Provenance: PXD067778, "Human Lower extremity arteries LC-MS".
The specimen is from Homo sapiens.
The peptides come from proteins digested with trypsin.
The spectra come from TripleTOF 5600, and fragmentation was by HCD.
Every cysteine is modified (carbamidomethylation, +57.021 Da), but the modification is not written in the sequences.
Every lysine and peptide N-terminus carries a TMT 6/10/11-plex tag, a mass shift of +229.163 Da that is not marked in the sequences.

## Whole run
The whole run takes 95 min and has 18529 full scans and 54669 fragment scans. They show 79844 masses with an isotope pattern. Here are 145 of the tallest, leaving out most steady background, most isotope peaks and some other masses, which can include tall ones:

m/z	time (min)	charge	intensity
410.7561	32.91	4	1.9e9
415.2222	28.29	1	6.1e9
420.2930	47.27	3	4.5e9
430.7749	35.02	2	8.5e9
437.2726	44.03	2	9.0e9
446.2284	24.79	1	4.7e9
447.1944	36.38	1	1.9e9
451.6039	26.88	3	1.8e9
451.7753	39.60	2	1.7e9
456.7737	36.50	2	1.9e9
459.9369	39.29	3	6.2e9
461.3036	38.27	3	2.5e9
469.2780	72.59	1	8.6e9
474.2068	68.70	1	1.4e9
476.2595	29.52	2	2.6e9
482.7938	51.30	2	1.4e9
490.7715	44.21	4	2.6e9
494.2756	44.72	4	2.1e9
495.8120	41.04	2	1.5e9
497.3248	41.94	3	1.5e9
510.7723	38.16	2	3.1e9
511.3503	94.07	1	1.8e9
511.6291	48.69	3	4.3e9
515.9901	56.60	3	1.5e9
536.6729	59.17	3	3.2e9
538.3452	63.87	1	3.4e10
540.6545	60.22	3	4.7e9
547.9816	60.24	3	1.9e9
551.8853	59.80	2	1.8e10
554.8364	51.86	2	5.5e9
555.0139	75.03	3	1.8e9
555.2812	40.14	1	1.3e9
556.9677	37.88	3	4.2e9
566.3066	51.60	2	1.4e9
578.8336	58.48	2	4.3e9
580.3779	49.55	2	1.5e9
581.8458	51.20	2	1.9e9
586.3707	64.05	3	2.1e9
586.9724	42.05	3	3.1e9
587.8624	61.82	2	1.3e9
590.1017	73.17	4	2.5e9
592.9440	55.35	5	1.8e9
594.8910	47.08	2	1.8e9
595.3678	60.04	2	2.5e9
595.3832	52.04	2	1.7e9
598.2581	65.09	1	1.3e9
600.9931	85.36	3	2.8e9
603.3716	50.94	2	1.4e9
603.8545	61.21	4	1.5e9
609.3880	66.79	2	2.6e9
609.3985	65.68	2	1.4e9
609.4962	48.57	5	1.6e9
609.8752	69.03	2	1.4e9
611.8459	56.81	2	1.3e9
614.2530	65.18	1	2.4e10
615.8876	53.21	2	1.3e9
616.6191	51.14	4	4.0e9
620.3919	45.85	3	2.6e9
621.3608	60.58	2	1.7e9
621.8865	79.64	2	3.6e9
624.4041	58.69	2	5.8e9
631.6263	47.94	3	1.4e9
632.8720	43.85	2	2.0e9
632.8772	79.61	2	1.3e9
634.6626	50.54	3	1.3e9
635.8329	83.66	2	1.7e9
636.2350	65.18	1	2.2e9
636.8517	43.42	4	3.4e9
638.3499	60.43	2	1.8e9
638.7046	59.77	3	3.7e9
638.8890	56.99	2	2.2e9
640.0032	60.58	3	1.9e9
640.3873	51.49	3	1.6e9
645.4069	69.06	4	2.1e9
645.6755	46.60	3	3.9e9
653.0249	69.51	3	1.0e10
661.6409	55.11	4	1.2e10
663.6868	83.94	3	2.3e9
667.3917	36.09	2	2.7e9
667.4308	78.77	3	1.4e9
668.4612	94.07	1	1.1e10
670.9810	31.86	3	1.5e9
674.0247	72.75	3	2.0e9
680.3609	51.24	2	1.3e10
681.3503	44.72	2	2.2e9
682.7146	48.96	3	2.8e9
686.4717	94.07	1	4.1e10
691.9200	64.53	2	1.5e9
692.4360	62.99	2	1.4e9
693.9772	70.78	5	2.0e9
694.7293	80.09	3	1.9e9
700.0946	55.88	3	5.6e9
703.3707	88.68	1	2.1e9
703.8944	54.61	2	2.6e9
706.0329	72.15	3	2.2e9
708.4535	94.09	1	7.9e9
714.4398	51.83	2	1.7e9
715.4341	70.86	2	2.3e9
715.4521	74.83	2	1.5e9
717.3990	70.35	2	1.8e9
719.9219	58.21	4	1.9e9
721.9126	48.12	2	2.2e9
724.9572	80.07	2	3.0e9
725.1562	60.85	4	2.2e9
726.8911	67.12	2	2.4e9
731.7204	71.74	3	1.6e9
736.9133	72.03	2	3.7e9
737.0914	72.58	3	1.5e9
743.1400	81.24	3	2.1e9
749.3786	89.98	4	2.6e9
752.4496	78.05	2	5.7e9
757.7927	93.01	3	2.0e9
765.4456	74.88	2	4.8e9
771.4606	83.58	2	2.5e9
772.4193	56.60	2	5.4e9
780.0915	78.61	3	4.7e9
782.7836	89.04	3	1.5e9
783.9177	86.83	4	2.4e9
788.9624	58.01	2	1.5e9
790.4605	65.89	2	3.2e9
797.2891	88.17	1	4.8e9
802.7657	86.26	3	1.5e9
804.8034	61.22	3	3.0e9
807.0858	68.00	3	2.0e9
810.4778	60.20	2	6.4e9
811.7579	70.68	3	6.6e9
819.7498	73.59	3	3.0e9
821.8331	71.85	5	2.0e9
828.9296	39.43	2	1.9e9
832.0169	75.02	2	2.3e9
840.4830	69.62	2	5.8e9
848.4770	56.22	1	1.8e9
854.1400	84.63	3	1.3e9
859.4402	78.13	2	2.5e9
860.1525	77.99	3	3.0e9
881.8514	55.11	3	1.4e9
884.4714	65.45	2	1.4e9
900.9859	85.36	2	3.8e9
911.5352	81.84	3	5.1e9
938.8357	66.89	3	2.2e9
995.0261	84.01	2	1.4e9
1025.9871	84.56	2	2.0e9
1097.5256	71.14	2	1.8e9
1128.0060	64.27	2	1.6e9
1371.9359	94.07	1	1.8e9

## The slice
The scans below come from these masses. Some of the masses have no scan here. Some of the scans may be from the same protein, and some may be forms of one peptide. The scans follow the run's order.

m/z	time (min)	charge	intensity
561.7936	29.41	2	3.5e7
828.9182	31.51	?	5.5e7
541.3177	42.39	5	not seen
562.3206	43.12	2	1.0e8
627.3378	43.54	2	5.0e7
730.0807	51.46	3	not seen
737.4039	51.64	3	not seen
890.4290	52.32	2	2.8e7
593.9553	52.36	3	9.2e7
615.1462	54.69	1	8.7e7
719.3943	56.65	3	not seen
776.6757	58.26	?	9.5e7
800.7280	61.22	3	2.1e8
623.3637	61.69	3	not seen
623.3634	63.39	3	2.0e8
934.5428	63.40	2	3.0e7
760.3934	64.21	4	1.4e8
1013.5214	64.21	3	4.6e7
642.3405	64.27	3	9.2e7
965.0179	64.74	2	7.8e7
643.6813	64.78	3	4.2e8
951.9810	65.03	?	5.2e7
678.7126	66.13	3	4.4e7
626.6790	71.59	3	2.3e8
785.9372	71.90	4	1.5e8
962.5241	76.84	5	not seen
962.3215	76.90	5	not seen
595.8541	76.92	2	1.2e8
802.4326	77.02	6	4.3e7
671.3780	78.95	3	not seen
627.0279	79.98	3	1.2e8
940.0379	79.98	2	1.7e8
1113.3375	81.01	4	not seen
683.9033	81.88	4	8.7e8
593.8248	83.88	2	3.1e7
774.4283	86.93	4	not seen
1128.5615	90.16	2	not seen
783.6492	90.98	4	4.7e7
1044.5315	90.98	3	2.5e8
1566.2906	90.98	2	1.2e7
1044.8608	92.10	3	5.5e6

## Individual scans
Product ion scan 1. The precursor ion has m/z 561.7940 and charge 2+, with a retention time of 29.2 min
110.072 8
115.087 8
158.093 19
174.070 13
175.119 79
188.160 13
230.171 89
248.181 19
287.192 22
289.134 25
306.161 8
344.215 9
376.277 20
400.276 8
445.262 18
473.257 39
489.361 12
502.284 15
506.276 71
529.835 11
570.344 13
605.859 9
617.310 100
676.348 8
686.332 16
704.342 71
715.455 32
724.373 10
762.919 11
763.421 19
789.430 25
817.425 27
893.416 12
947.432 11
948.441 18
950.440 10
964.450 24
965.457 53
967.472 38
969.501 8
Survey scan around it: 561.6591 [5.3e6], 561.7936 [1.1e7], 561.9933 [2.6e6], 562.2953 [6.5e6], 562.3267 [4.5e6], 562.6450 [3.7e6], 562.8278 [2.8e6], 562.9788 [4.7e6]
Best hit: GTNDSLMR
Confidence in the match: 0.99
Alternative assignments: none close
Assigned peaks:
y1-NH3: 158.093
y1: 175.119
whole tag: 230.171
b1: 287.192
y2-NH3: 289.134
y2: 306.161
b3: 502.284
y4: 506.276
b4: 617.310
a5: 676.348
b5-H2O: 686.332
b5: 704.342
a6: 789.430
b6: 817.425

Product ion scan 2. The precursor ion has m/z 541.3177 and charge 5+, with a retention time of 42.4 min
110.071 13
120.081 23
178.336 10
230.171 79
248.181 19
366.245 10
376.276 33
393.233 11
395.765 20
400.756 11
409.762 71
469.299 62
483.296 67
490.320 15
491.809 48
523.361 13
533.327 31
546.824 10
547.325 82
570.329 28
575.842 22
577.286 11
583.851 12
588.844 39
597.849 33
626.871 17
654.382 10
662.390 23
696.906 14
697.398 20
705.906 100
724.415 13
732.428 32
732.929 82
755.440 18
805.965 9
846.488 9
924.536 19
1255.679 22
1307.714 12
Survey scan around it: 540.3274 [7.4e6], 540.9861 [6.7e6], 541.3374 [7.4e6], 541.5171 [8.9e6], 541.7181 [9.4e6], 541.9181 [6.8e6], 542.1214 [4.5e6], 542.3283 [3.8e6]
Best hit: KGSSFQTVSAVFRENLNK isolated at M+3
Confidence in the match: 0.90
Alternative assignments: none close
Assigned peaks:
immonium F: 120.081
whole tag: 230.171
b3++: 366.245
y1: 376.276
b4-H2O++: 400.756
b4++: 409.762
b5++: 483.296
y2: 490.320
b6++: 547.325
b7-H2O++: 588.844
b7++: 597.849
y5: 846.488

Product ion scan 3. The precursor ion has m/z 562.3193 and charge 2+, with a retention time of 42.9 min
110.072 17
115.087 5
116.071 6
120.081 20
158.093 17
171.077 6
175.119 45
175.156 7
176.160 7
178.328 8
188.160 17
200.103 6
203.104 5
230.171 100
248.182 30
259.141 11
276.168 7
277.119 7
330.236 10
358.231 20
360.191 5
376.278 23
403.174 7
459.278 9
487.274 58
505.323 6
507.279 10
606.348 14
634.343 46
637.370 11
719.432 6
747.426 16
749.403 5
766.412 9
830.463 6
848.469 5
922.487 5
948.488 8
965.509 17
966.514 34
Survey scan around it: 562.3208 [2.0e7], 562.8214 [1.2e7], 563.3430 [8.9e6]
Best hit: QEFLTTR
Confidence in the match: 0.99
Alternative assignments: none close
Assigned peaks:
immonium F: 120.081
y1-NH3: 158.093
y1: 175.119
TT internal: 203.104
whole tag: 230.171
y2-NH3: 259.141
y2: 276.168
EF internal: 277.119
a1: 330.236
b1: 358.231
y3-NH3: 360.191
a2: 459.278
b2: 487.274
a3: 606.348
b3: 634.343
y5: 637.370
a4: 719.432
b4: 747.426
y6: 766.412
b5-H2O: 830.463
b5: 848.469

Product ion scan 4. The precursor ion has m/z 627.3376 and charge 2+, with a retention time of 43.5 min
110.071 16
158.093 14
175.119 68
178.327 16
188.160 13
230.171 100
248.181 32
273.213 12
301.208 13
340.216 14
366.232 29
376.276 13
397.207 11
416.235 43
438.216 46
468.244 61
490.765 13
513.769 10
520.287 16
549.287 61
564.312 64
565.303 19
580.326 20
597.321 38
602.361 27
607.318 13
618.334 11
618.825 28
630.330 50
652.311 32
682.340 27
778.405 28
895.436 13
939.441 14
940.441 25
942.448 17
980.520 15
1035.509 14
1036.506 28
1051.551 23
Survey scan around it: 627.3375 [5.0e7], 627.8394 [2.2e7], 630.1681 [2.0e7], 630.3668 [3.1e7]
Best hit: ADVDAATLAR + a sodium ion in place of a proton (+21.982 Da) (site open)
Confidence in the match: 0.90
Alternative assignments: none close
Assigned peaks:
y1-NH3: 158.093
y1: 175.119
whole tag: 230.171
a1: 273.213
b1: 301.208
b2: 438.216
y6: 602.361
p-H2O++: 618.334
p-NH3++: 618.825
b4: 652.311
b7: 895.436

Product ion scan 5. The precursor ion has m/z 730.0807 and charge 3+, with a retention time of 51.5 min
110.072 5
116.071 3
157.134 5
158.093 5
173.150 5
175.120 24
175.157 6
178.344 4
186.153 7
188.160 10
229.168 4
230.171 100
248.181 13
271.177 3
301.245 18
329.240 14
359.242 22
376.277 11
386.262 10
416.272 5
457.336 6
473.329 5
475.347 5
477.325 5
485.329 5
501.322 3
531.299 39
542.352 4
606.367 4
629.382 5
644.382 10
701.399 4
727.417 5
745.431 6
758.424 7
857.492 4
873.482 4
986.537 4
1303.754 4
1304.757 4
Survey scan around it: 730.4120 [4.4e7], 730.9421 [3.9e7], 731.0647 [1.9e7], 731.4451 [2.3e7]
Best hit: VSDLTQAANKNNDALR
Confidence in the match: 0.90
Alternative assignments: none close
Assigned peaks:
y1-NH3: 158.093
y1: 175.120
whole tag: 230.171
y2-NH3: 271.177
a1: 301.245
b1: 329.240
y3: 359.242
b2: 416.272
b3: 531.299
b4: 644.382
b5-H2O: 727.417
b5: 745.431
b6: 873.482

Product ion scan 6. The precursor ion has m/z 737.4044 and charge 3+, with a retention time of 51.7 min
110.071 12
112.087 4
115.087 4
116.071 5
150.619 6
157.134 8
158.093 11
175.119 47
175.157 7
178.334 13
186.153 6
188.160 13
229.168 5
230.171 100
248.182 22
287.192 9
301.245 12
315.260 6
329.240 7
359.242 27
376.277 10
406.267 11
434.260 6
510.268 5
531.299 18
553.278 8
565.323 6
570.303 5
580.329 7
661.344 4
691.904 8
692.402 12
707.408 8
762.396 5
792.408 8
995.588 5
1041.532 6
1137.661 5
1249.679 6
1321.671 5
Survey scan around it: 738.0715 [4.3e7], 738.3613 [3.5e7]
Best hit: VSDLTQAANKNNDALR, carrying a sodium ion in place of a proton (+21.982 Da) at an undetermined site
Confidence in the match: 0.40
Alternative assignments: other 0.60
Assigned peaks:
immonium R-NH3: 112.087
y1-NH3: 158.093
y1: 175.119
whole tag: 230.171
a1: 301.245
b1: 329.240
y3: 359.242
b3: 553.278
y5-H2O: 570.303

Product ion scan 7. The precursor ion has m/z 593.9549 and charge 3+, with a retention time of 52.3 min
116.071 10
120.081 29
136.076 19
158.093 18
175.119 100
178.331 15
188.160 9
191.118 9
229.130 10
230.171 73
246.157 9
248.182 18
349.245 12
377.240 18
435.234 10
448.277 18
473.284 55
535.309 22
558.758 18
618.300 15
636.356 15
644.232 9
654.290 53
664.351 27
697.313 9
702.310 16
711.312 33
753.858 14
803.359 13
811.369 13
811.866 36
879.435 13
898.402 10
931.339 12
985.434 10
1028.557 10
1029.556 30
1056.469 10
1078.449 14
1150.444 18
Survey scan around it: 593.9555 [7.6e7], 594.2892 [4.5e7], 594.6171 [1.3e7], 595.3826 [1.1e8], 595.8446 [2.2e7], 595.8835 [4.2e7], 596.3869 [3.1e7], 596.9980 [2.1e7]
Best hit: FASEASGYQDNIAR, carrying a sodium ion in place of a proton (+21.982 Da) at an undetermined site
Confidence in the match: 0.90
Alternative assignments: none close
Assigned peaks:
immonium F: 120.081
immonium Y: 136.076
y1-NH3: 158.093
y1: 175.119
y2-NH3: 229.130
whole tag: 230.171
y2: 246.157
a1: 349.245
b1: 377.240
b2: 448.277
y4: 473.284
b3: 535.309
y10++: 558.758
a4: 636.356
b4: 664.351
y13++: 702.310
b7: 879.435

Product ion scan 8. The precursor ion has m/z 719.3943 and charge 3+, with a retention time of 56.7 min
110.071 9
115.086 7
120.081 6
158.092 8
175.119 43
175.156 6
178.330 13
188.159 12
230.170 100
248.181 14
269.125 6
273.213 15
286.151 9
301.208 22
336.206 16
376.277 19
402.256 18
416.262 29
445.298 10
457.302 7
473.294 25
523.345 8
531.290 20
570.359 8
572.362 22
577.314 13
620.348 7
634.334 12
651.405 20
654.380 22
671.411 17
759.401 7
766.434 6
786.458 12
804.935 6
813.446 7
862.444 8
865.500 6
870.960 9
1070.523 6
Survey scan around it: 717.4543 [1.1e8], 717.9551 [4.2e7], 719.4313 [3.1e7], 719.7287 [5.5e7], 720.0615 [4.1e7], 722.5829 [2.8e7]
Best hit: ARVDVERDNLLDDLQR
Confidence in the match: 0.90
Alternative assignments: none close
Assigned peaks:
y1-NH3: 158.092
y1: 175.119
whole tag: 230.170
a1: 273.213
y2-NH3: 286.151
b1: 301.208
b4++: 336.206
y3: 416.262
y4: 531.290
b8-NH3++: 577.314
b9-NH3++: 634.334
b4-NH3: 654.380
b4: 671.411
y6: 759.401
b12-NH3++: 804.935
b12++: 813.446
b13-NH3++: 862.444
b13++: 870.960
Probable co-eluting peptide: ATAVVDGAFK, 2+, precursor 718.93. Ions: y1 376.277, b2 402.256, b3 473.294, y2 523.345, b4 572.362, y4 651.405, y5 766.434, b6 786.458, y6 865.500

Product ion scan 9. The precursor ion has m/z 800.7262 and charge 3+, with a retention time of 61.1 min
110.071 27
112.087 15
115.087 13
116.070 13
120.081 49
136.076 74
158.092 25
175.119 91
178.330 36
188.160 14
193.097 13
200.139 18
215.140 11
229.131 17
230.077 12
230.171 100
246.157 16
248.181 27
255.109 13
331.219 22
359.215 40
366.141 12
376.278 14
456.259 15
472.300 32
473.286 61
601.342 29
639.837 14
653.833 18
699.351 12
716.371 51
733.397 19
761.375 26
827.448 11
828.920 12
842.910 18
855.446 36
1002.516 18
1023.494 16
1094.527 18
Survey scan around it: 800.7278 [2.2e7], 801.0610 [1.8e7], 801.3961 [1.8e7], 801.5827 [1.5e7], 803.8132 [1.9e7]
Against scan 7, this peptide measures about 620.31 Da heavier. Shared peaks include that scan's y1, y2 and y4.
Best hit: ELEDRFASEASGYQDNIAR
Confidence in the match: 0.99
Alternative assignments: none close
Assigned peaks:
immonium R-NH3: 112.087
immonium F: 120.081
immonium Y: 136.076
y1-NH3: 158.092
y1: 175.119
y2-NH3: 229.131
DN internal: 230.077
whole tag: 230.171
y2: 246.157
a1: 331.219
b1: 359.215
y4-NH3: 456.259
b2: 472.300
y4: 473.286
b3: 601.342
b9++: 653.833
y6-NH3: 699.351
b4: 716.371
b12++: 761.375
b13++: 842.910
b5-NH3: 855.446
b6-NH3: 1002.516
y9: 1023.494
y10: 1094.527

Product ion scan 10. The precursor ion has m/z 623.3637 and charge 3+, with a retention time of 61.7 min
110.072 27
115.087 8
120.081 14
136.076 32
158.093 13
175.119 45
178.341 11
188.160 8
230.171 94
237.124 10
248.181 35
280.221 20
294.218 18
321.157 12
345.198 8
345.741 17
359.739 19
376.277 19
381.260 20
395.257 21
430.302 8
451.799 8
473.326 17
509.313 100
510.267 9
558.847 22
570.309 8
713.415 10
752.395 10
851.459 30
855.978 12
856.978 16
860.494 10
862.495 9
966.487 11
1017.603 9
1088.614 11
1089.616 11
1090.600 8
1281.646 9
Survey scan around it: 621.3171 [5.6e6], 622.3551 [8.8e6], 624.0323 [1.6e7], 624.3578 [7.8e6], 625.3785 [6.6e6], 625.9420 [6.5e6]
Best hit: KMALDVEIATYR
Confidence in the match: 0.99
Alternative assignments: none close
Assigned peaks:
immonium Y: 136.076
y1-NH3: 158.093
y1: 175.119
whole tag: 230.171
b1++: 294.218
y2-NH3: 321.157
b2++: 359.739
b3++: 395.257
b4++: 451.799
b5++: 509.313
y4: 510.267
b6++: 558.847
y6: 752.395
y7: 851.459
y8: 966.487
y11: 1281.646

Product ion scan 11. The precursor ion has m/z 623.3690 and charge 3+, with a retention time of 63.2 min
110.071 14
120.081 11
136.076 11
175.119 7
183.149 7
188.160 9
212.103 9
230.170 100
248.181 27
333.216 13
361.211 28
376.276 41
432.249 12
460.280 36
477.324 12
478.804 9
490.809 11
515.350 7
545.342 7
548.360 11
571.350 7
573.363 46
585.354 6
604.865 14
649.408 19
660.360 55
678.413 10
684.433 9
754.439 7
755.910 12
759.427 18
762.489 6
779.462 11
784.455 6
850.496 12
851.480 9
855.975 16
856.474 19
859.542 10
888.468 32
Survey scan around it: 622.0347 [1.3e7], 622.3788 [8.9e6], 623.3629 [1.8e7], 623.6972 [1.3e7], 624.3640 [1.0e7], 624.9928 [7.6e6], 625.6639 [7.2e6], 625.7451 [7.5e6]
Best hit: MALDVEIATYRK
Confidence in the match: 0.90
Alternative assignments: none close
Assigned peaks:
immonium Y: 136.076
whole tag: 230.170
a1: 333.216
b1: 361.211
y1: 376.276
b2: 432.249
y6++: 490.809
y2-NH3: 515.350
y8++: 604.865
b4: 660.360
y3-NH3: 678.413
y11++: 754.439
b5: 759.427
y4-NH3: 779.462
y5-NH3: 850.496
b6: 888.468

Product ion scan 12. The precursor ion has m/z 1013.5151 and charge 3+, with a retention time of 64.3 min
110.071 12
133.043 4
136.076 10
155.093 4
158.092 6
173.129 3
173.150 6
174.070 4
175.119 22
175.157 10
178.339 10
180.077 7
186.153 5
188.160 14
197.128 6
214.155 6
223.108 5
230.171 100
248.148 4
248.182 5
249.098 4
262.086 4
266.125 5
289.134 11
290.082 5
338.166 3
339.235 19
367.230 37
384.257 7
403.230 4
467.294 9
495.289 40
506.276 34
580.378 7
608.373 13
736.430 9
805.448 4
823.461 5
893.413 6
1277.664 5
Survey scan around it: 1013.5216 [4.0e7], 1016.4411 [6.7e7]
Best hit: HQIQSYTCEIDALKGTNDSLMR
Confidence in the match: 0.90
Alternative assignments: none close
Assigned peaks:
immonium H: 110.071
immonium C(cam): 133.043
immonium Y: 136.076
y1-NH3: 158.092
y1: 175.119
whole tag: 230.171
b2++: 248.148
TC internal: 262.086
y2-NH3: 289.134
CE internal: 290.082
a1: 339.235
b1: 367.230
b5-H2O++: 403.230
a2: 467.294
b2: 495.289
y4: 506.276
a3: 580.378
b3: 608.373
b4: 736.430
b5-H2O: 805.448
b5: 823.461
y8: 893.413

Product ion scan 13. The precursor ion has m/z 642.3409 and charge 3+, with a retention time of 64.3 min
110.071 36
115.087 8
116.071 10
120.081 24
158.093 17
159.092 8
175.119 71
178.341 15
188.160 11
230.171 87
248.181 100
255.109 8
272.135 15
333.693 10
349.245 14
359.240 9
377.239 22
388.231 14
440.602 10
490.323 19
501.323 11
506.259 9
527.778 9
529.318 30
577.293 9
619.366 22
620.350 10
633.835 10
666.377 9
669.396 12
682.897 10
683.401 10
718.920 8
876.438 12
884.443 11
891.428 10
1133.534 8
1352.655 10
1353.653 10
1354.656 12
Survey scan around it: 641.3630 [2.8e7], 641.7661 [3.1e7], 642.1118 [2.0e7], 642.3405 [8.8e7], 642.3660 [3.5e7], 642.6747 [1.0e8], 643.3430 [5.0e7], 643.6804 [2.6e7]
Best hit: FLEQQNAALAAEVNR, carrying a sodium ion in place of a proton (+21.982 Da) at an undetermined site
Confidence in the match: 0.40
Alternative assignments: other 0.60
Assigned peaks:
immonium F: 120.081
y1-NH3: 158.093
y1: 175.119
whole tag: 230.171
y2-NH3: 272.135
a1: 349.245
b1: 377.239
y3: 388.231
b2: 490.323
y10-NH3++: 506.259
y12-H2O++: 633.835

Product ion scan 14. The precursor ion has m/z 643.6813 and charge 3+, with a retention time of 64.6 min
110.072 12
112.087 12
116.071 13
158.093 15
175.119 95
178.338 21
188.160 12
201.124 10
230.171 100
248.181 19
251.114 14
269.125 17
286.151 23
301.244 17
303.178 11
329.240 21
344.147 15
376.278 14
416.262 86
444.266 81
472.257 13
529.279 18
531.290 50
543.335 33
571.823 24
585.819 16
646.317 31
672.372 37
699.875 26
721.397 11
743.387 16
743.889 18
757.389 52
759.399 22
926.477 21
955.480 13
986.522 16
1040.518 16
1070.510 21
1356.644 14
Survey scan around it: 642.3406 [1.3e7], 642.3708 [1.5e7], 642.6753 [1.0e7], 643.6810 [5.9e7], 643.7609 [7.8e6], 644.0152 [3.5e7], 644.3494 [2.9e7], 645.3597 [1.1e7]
Compared with scan 8, the neutral mass is about 227.14 Da lighter. Shared peaks include that scan's y1, y3, y4 and y6. Shifted by that mass, divided by the ion's charge: scan 8's b4 to 444.266 (b2 here), b12++ to 699.875 (b10++ here), b13++ to 757.389 (b11++ here).
Best hit: VDVERDNLLDDLQR
Confidence in the match: 0.99
Alternative assignments: none close
Assigned peaks:
immonium R-NH3: 112.087
y1-NH3: 158.093
y1: 175.119
whole tag: 230.171
y2-NH3: 286.151
a1: 301.244
y2: 303.178
b1: 329.240
DVE internal: 344.147
y3: 416.262
b2: 444.266
b6++: 472.257
b7++: 529.279
y4: 531.290
b3: 543.335
b8++: 585.819
y5: 646.317
b4: 672.372
b10++: 699.875
y12++: 743.387
y12++ M+1: 743.889
b11++: 757.389
y6: 759.399
b6-NH3: 926.477
y8: 986.522
b7-NH3: 1040.518

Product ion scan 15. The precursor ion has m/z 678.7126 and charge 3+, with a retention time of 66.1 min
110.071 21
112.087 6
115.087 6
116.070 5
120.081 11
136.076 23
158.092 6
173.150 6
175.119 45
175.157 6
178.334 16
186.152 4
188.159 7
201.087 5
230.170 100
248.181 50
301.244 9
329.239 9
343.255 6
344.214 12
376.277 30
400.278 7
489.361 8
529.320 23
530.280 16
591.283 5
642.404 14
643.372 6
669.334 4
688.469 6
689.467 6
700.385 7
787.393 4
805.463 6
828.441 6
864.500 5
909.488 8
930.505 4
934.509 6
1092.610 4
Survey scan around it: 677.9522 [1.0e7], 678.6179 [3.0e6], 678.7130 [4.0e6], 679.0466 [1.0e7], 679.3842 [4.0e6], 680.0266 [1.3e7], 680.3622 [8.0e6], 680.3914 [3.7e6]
Best hit: VAELYEEELRELRR
Confidence in the match: 0.99
Alternative assignments: none close
Assigned peaks:
immonium R-NH3: 112.087
immonium Y: 136.076
y1-NH3: 158.092
y1: 175.119
whole tag: 230.170
a1: 301.244
b1: 329.239
b2: 400.278
b3: 529.320
b4: 642.404
b11-NH3++: 787.393
b5: 805.463
b13++: 930.505
b6: 934.509

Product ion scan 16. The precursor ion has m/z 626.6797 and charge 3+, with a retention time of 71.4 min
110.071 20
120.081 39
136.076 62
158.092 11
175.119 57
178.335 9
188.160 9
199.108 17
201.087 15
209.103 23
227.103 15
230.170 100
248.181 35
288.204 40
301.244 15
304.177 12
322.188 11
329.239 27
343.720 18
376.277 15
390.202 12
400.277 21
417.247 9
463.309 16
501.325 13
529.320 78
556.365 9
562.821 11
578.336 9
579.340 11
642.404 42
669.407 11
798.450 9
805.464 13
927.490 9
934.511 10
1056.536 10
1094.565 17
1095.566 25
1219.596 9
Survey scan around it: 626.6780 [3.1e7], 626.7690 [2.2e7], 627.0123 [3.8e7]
Relative to scan 15, the neutral mass is about 156.10 Da lighter. The peaks in common include scan 15's b1, b2, b3, b4, b5, b6 and y1.
Best hit: VAELYEEELRELR
Confidence in the match: 0.99
Alternative assignments: none close
Assigned peaks:
immonium Y: 136.076
y1-NH3: 158.092
y1: 175.119
AE internal: 201.087
whole tag: 230.170
y2: 288.204
a1: 301.244
b1: 329.239
y5++: 343.720
b2: 400.277
y3: 417.247
a3: 501.325
b3: 529.320
b4: 642.404
y5-NH3: 669.407
y6-NH3: 798.450
b5: 805.464
y7-NH3: 927.490
b6: 934.511
y8-NH3: 1056.536
y9-NH3: 1219.596

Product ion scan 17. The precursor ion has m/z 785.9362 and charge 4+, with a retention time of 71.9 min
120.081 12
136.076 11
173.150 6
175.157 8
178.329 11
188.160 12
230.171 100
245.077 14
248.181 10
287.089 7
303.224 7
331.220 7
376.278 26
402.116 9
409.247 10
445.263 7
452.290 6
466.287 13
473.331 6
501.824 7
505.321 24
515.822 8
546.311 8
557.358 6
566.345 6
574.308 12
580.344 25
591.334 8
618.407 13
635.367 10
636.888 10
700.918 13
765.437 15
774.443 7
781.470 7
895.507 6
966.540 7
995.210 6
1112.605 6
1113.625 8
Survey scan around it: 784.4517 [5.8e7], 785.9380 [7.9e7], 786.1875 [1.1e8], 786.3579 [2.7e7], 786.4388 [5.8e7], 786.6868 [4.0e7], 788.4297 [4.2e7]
Best hit: TNEKVELQELNDRFANYIEK
Confidence in the match: 0.99
Alternative assignments: none close
Assigned peaks:
immonium F: 120.081
immonium Y: 136.076
whole tag: 230.171
a1: 303.224
b1: 331.220
y1: 376.278
b2: 445.263
b4++: 466.287
y2: 505.321
b5++: 515.822
a3: 546.311
b3: 574.308
b6++: 580.344
y3: 618.407
y8++: 635.367
b7++: 636.888
b8++: 700.918
b9++: 765.437
y4: 781.470
y5: 895.507
y7: 1113.625

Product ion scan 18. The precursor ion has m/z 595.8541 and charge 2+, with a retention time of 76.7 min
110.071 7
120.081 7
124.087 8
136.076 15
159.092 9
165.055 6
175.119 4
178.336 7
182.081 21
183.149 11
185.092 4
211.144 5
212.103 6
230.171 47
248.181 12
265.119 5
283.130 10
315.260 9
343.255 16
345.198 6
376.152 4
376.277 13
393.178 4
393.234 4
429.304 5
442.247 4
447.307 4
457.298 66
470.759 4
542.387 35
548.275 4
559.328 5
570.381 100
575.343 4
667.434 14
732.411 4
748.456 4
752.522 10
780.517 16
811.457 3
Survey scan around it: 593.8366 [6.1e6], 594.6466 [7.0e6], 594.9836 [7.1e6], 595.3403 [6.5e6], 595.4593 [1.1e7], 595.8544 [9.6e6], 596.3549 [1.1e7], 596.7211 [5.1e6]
Best hit: INLPIQTY
Confidence in the match: 0.99
Alternative assignments: none close
Assigned peaks:
immonium Y: 136.076
y1: 182.081
LP-CO internal: 183.149
LP internal: 211.144
whole tag: 230.171
y2-H2O: 265.119
y2: 283.130
a1: 315.260
b1: 343.255
y3-H2O: 393.178
a2: 429.304
b2: 457.298
a3: 542.387
b3: 570.381
b4: 667.434
a5: 752.522
b5: 780.517

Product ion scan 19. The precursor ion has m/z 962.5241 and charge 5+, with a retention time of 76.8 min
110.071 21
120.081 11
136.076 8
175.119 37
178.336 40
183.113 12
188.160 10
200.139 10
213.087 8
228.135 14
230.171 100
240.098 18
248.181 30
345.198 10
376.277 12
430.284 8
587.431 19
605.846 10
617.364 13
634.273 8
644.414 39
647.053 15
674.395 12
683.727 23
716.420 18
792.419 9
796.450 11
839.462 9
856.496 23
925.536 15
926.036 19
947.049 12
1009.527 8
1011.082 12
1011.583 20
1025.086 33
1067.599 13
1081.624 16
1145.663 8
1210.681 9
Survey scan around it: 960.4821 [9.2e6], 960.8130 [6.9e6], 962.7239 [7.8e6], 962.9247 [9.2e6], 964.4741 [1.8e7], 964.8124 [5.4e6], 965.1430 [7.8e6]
Best hit: KVHEEEIRELQAQLQEQQVQVEMDMSKPDLTAALR isolated at M+1
Confidence in the match: 0.85
Alternative assignments: other 0.15
Assigned peaks:
immonium H: 110.071
y1: 175.119
QV-CO internal: 200.139
PD internal: 213.087
QV internal: 228.135
whole tag: 230.171
y4: 430.284
b1: 587.431
b6++: 605.846
b11+++: 617.364
y6: 644.414
b13+++: 683.727
y11++: 716.420
b9-NH3++: 796.450
y13++: 839.462
y8: 856.496
b11++: 925.536
b11++ M+1: 926.036
b13++: 1025.086
b5: 1081.624
b15++: 1145.663
b6: 1210.681

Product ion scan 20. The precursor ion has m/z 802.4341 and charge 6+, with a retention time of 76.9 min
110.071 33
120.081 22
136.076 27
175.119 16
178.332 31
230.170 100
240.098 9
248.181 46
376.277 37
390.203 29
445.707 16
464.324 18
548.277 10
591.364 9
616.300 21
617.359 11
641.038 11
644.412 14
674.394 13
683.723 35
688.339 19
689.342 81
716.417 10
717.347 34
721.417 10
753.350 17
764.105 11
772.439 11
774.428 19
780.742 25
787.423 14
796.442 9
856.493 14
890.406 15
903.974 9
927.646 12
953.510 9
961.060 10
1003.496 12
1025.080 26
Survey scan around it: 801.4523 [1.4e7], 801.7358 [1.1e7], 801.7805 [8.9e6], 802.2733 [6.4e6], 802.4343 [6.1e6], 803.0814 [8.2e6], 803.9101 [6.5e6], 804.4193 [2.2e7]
Best hit: KVHEEEIRELQAQLQEQQVQ[+0.9840]VEMDMSKPDLTAALR isolated at M+1
Confidence in the match: 0.20
Alternative assignments: KVHEEEIRELQAQLQEQQVQVEMDMSKPDLTAALR isolated at M+2 0.20; KVHEEEIRELQAQLQEQ[+0.9840]QVQVEMDMSKPDLTAALR isolated at M+1 0.15; KVHEEEIRELQAQLQ[+0.9840]EQQVQVEMDMSKPDLTAALR isolated at M+1 0.15; other 0.30
Deamidation and a 13C precursor both add about 1 Da.
Assigned peaks, taking the likeliest candidate:
immonium H: 110.071
y1: 175.119
whole tag: 230.170
b11+++: 617.359
b12+++: 641.038
y6: 644.412
b13+++: 683.723
y11++: 716.417
b14+++: 721.417
b15+++: 764.105
b9-NH3++: 796.442
y8: 856.493
y14++: 903.974
y15++: 953.510
b12++: 961.060
b13++: 1025.080

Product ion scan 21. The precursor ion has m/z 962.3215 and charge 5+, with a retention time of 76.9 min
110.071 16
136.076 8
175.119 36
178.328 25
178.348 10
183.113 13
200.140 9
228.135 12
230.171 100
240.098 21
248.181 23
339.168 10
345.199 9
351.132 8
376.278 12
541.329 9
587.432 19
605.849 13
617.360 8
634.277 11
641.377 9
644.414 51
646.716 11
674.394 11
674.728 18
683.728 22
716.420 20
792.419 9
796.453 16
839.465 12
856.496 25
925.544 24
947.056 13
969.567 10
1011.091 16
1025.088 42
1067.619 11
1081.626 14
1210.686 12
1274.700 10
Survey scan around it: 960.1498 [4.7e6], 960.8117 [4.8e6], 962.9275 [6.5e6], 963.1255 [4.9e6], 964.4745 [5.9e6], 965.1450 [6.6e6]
Best hit: KVHEEEIRELQAQLQEQQVQVEMDMSKPDLTAALR
Confidence in the match: 0.90
Alternative assignments: none close
Assigned peaks:
immonium H: 110.071
y1: 175.119
QV-CO internal: 200.140
QV internal: 228.135
whole tag: 230.171
b5++: 541.329
b1: 587.432
b6++: 605.849
b11+++: 617.360
y6: 644.414
b13+++: 683.728
y11++: 716.420
b9-NH3++: 796.453
y8-NH3: 839.465
y8: 856.496
b11++: 925.544
b13++: 1025.088
b14++: 1081.626
b6: 1210.686

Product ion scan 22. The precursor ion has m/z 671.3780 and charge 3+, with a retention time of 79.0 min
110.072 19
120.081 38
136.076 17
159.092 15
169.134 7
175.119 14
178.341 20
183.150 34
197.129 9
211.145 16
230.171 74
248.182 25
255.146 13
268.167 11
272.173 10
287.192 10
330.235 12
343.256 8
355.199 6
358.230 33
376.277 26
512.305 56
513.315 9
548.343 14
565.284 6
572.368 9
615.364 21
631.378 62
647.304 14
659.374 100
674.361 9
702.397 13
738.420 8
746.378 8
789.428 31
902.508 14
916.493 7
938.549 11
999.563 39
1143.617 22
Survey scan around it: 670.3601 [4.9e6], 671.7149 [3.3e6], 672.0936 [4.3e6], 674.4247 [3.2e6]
Best hit: GAPGFPLGSPLSSPVFPR
Confidence in the match: 0.99
Alternative assignments: none close
Assigned peaks:
immonium F: 120.081
PV-CO internal: 169.134
y1: 175.119
PL-CO internal: 183.150
PV internal: 197.129
PL internal: 211.145
whole tag: 230.171
y2-NH3: 255.146
PLG internal: 268.167
y2: 272.173
b1: 287.192
a2: 330.235
PLGS internal: 355.199
b2: 358.230
b4: 512.305
y5: 615.364
a5: 631.378
b5: 659.374
y6: 702.397
b6-H2O: 738.420
y7: 789.428
y8: 902.508
y9: 999.563
y11: 1143.617

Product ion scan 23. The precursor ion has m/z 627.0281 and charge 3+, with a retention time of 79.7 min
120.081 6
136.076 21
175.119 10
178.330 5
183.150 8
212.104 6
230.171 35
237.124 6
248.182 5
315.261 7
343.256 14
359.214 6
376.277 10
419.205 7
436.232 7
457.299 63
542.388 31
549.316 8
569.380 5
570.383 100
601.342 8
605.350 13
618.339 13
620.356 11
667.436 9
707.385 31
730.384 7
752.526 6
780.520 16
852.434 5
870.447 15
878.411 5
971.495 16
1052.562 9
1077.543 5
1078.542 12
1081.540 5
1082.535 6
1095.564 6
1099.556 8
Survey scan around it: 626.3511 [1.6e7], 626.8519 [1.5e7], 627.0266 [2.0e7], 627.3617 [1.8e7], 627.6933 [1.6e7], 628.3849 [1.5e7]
Against scan 18, the neutral mass is about 688.37 Da heavier. Shared peaks include that scan's b1, b2, b3, b4 and b5. Shifted by that mass: scan 18's y1 to 870.447 (y7 here), y2 to 971.495 (y8 here).
Best hit: INLPIQTYSALNFR
Confidence in the match: 0.99
Alternative assignments: none close
Assigned peaks:
immonium F: 120.081
immonium Y: 136.076
y1: 175.119
whole tag: 230.171
a1: 315.261
b1: 343.256
y3-NH3: 419.205
y3: 436.232
b2: 457.299
a3: 542.388
y4: 549.316
b3: 570.383
y5: 620.356
b4: 667.436
y6: 707.385
a5: 752.526
b5: 780.520
y7-H2O: 852.434
y7: 870.447
y8: 971.495
y9-H2O: 1081.540
y9-NH3: 1082.535
y9: 1099.556

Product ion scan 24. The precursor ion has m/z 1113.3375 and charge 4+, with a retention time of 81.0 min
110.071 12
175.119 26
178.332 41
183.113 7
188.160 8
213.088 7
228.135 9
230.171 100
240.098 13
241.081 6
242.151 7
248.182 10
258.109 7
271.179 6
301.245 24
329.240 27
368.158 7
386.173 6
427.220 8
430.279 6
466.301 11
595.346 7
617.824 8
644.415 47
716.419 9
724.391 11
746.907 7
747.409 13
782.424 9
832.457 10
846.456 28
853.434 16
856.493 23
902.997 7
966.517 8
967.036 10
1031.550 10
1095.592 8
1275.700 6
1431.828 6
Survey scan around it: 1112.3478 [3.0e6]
Relative to scan 21, the neutral mass is about 357.25 Da lighter. The peaks in common include scan 21's y1, y6, y8 and y11++. Shifted by that mass, divided by the ion's charge: that scan's b6 to 853.434 (b5 here), b6++ to 427.220 (b5++ here), b11++ to 746.907 (b10++ here), b13++ to 846.456 (b12++ here), b14++ to 902.997 (b13++ here).
Best hit: VHEEEIRELQAQLQEQQVQVEMDMSKPDLTAALR
Confidence in the match: 0.99
Alternative assignments: none close
Assigned peaks:
immonium H: 110.071
y1: 175.119
PD internal: 213.088
QV internal: 228.135
whole tag: 230.171
QE-H2O internal: 240.098
LQ internal: 242.151
QE internal: 258.109
y2-NH3: 271.179
a1: 301.245
b1: 329.240
QEQ-H2O internal: 368.158
QEQ internal: 386.173
b5++: 427.220
y4: 430.279
b2: 466.301
b3: 595.346
b8-NH3++: 617.824
y6: 644.415
y11++: 716.419
b4: 724.391
b10++: 746.907
b10++ M+1: 747.409
b11++: 782.424
b12++: 846.456
b5: 853.434
y8: 856.493
b13++: 902.997
b6: 966.517
b14++: 967.036
b15++: 1031.550
b16++: 1095.592
y11: 1431.828

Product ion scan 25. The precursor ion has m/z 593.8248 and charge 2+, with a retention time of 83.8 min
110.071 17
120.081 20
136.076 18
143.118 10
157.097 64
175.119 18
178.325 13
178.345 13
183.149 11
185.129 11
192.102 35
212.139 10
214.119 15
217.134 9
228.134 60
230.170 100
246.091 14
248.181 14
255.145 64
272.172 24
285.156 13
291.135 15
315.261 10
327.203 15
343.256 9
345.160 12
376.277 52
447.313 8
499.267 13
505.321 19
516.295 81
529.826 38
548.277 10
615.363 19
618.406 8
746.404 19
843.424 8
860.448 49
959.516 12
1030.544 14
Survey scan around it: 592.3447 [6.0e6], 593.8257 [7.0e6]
Best hit: no reliable match

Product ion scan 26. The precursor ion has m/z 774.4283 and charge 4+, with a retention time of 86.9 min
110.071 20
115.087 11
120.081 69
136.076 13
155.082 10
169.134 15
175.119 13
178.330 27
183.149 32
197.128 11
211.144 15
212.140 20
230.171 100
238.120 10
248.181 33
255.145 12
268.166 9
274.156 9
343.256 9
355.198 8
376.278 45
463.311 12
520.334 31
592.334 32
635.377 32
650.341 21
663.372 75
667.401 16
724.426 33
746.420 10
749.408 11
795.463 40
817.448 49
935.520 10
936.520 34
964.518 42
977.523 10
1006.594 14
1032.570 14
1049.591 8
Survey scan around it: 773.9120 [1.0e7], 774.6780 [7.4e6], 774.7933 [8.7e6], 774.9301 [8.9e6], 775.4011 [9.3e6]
Best hit: TFGGAPGFPLGSPLSSPVFPRAGFGSK isolated at M+1
Confidence in the match: 0.90
Alternative assignments: none close
Assigned peaks:
immonium F: 120.081
PG internal: 155.082
PV-CO internal: 169.134
PL-CO internal: 183.149
PV internal: 197.128
PL internal: 211.144
whole tag: 230.171
PLG internal: 268.166
PLGS internal: 355.198
y1: 376.278
y2: 463.311
y3: 520.334
b4: 592.334
a5: 635.377
b5: 663.372
y4: 667.401
y5: 724.426
y6: 795.463
b7: 817.448
a8: 936.520
b8: 964.518

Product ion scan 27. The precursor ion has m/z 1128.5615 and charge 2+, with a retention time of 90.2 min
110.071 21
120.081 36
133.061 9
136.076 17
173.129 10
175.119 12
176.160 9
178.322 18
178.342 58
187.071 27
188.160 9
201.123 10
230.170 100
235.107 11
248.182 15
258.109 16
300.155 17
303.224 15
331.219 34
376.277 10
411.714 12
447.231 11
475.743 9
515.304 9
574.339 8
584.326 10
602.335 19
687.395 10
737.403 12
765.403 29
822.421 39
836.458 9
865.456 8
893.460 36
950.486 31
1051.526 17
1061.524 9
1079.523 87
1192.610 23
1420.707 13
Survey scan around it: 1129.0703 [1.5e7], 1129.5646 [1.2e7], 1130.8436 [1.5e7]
Best hit: TPSSYGAGELLDFSLADAVN
Confidence in the match: 0.90
Alternative assignments: none close
Assigned peaks:
immonium F: 120.081
y1: 133.061
immonium Y: 136.076
SL-CO internal: 173.129
GE internal: 187.071
SL internal: 201.123
whole tag: 230.170
FS internal: 235.107
AGE internal: 258.109
GEL internal: 300.155
a1: 303.224
b1: 331.219
b3: 515.304
a4: 574.339
b4-H2O: 584.326
b4: 602.335
a5: 737.403
b5: 765.403
b6: 822.421
b7: 893.460
b8: 950.486
a9: 1051.526
b9: 1079.523
b10: 1192.610
b12: 1420.707

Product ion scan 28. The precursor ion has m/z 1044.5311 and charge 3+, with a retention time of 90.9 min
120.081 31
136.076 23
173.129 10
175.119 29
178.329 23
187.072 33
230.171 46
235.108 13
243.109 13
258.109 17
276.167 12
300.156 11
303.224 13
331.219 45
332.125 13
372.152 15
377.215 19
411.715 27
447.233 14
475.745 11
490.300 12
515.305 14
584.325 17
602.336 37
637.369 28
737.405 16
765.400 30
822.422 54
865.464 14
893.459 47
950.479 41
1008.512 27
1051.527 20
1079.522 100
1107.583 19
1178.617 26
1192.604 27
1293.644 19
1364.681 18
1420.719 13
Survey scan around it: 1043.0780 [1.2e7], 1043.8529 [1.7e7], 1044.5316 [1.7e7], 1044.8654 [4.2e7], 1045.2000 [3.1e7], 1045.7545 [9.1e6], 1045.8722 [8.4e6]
Relative to scan 27, the neutral mass is about 875.46 Da heavier. Recurring here: scan 27's b4, b5, b6, b7, b8, b9, b10 and b12. Moved by the same mass: scan 27's y1 to 1008.512 (y8 here).
Best hit: TPSSYGAGELLDFSLADAVNQEFLTTR
Confidence in the match: 0.99
Alternative assignments: none close
Assigned peaks:
immonium F: 120.081
immonium Y: 136.076
y1: 175.119
GE internal: 187.072
whole tag: 230.171
FS internal: 235.108
NQ internal: 243.109
QE internal: 258.109
y2: 276.167
GEL internal: 300.156
a1: 303.224
b1: 331.219
NQE internal: 372.152
y3: 377.215
y4: 490.300
b3: 515.305
b4-H2O: 584.325
b4: 602.336
y5: 637.369
a5: 737.405
b5: 765.400
b6: 822.422
a7: 865.464
b7: 893.459
b8: 950.479
y8: 1008.512
a9: 1051.527
b9: 1079.522
y9: 1107.583
y10: 1178.617
b10: 1192.604
y11: 1293.644
y12: 1364.681
b12: 1420.719

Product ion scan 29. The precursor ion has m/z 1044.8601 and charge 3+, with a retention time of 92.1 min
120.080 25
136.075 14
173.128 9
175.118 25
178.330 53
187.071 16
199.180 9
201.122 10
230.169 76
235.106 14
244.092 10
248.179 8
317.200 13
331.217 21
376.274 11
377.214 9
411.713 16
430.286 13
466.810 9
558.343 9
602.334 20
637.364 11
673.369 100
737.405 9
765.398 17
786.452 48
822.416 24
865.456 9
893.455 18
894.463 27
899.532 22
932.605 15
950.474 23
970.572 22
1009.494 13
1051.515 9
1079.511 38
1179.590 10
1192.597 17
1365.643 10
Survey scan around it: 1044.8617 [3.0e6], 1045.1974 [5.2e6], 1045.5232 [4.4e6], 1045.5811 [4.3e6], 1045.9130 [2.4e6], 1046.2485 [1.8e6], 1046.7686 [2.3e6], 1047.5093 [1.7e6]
Relative to scan 28, the neutral mass is about 0.99 Da heavier. The peaks in common include that scan's b6, b7, b8, b9, b10, y1, y3 and y5. Moved by the same mass: scan 28's y8 to 1009.494, y10 to 1179.590, y12 to 1365.643.
Best hit: TPSSYGAGELLDFSLADAVN[+0.9840]QEFLTTR
Confidence in the match: 0.98
Alternative assignments: none close
Assigned peaks:
immonium F: 120.080
immonium Y: 136.075
y1: 175.118
whole tag: 230.169
b1: 331.217
y3: 377.214
b4: 602.334
y5: 637.364
b5: 765.398
b6: 822.416
a7: 865.456
b7: 893.455
y7: 894.463
b8: 950.474
y8: 1009.494
a9: 1051.515
b9: 1079.511
y10: 1179.590
b10: 1192.597
y12: 1365.643

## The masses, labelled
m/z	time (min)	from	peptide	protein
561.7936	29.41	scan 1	GTNDSLMR	DES
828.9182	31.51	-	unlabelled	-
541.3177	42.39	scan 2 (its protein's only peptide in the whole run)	KGSSFQTVSAVFRENLNK isolated at M+3	MYH13 (rests on one peptide)
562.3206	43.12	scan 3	QEFLTTR	DES
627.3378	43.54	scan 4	ADVDAATLAR plus a sodium ion in place of a proton (+21.982 Da), site not determined	DES
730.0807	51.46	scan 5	VSDLTQAANKNNDALR	DES
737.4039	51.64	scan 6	VSDLTQAANKNNDALR with a sodium ion in place of a proton (+21.982 Da) (unlocalised) (only a guess)	DES, if the peptide is right
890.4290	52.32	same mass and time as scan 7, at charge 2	FASEASGYQDNIAR plus a sodium ion in place of a proton (+21.982 Da), site not determined	DES
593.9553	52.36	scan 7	FASEASGYQDNIAR with a sodium ion in place of a proton (+21.982 Da) (unlocalised)	DES
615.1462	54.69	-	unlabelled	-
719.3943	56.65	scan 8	ARVDVERDNLLDDLQR	DES
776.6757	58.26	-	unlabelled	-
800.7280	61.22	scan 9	ELEDRFASEASGYQDNIAR	DES
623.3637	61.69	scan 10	KMALDVEIATYR	DES
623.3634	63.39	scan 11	MALDVEIATYRK	DES
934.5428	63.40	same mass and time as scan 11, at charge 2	MALDVEIATYRK	DES
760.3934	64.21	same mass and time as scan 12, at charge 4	HQIQSYTCEIDALKGTNDSLMR	DES
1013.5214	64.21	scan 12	HQIQSYTCEIDALKGTNDSLMR	DES
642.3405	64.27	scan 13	FLEQQNAALAAEVNR and a sodium ion in place of a proton (+21.982 Da), position not fixed by the fragments (only a guess)	DES, if the peptide is right
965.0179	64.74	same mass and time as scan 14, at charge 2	VDVERDNLLDDLQR	DES
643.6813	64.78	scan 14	VDVERDNLLDDLQR	DES
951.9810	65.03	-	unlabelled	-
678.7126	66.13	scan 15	VAELYEEELRELRR	DES
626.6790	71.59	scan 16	VAELYEEELRELR	DES
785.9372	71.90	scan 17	TNEKVELQELNDRFANYIEK	DES
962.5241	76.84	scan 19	KVHEEEIRELQAQLQEQQVQVEMDMSKPDLTAALR isolated at M+1	DES
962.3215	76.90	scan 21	KVHEEEIRELQAQLQEQQVQVEMDMSKPDLTAALR	DES
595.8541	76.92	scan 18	INLPIQTY	DES
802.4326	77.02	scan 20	KVHEEEIRELQAQLQEQQVQ[+0.9840]VEMDMSKPDLTAALR isolated at M+1 (only a guess)	DES, if the peptide is right
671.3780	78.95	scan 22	GAPGFPLGSPLSSPVFPR	DES
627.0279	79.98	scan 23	INLPIQTYSALNFR	DES
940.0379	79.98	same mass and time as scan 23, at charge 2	INLPIQTYSALNFR	DES
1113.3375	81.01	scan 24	VHEEEIRELQAQLQEQQVQVEMDMSKPDLTAALR	DES
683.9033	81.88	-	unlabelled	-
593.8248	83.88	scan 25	unlabelled	-
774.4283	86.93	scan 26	TFGGAPGFPLGSPLSSPVFPRAGFGSK isolated at M+1	DES
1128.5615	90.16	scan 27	TPSSYGAGELLDFSLADAVN	DES
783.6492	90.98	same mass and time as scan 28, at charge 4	TPSSYGAGELLDFSLADAVNQEFLTTR	DES
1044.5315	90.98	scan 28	TPSSYGAGELLDFSLADAVNQEFLTTR	DES
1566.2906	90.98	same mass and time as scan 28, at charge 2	TPSSYGAGELLDFSLADAVNQEFLTTR	DES
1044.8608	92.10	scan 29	TPSSYGAGELLDFSLADAVN[+0.9840]QEFLTTR	DES

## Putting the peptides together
- Scans 1, 3, 4, 5, 7, 8, 9, 10, 11, 12, 14, 15, 16, 17, 18, 19, 21, 22, 23, 24, 26, 27, 28 and 29: 22 peptides of Desmin (DES, P17661). These scans cover residues 17-43, 79-125, 151-164, 174-189, 213-222, 241-275, 300-315, 326-347, 351-369, 395-407 and 416-429 of its 470 residues. Scans 6, 13 and 20 may belong here too.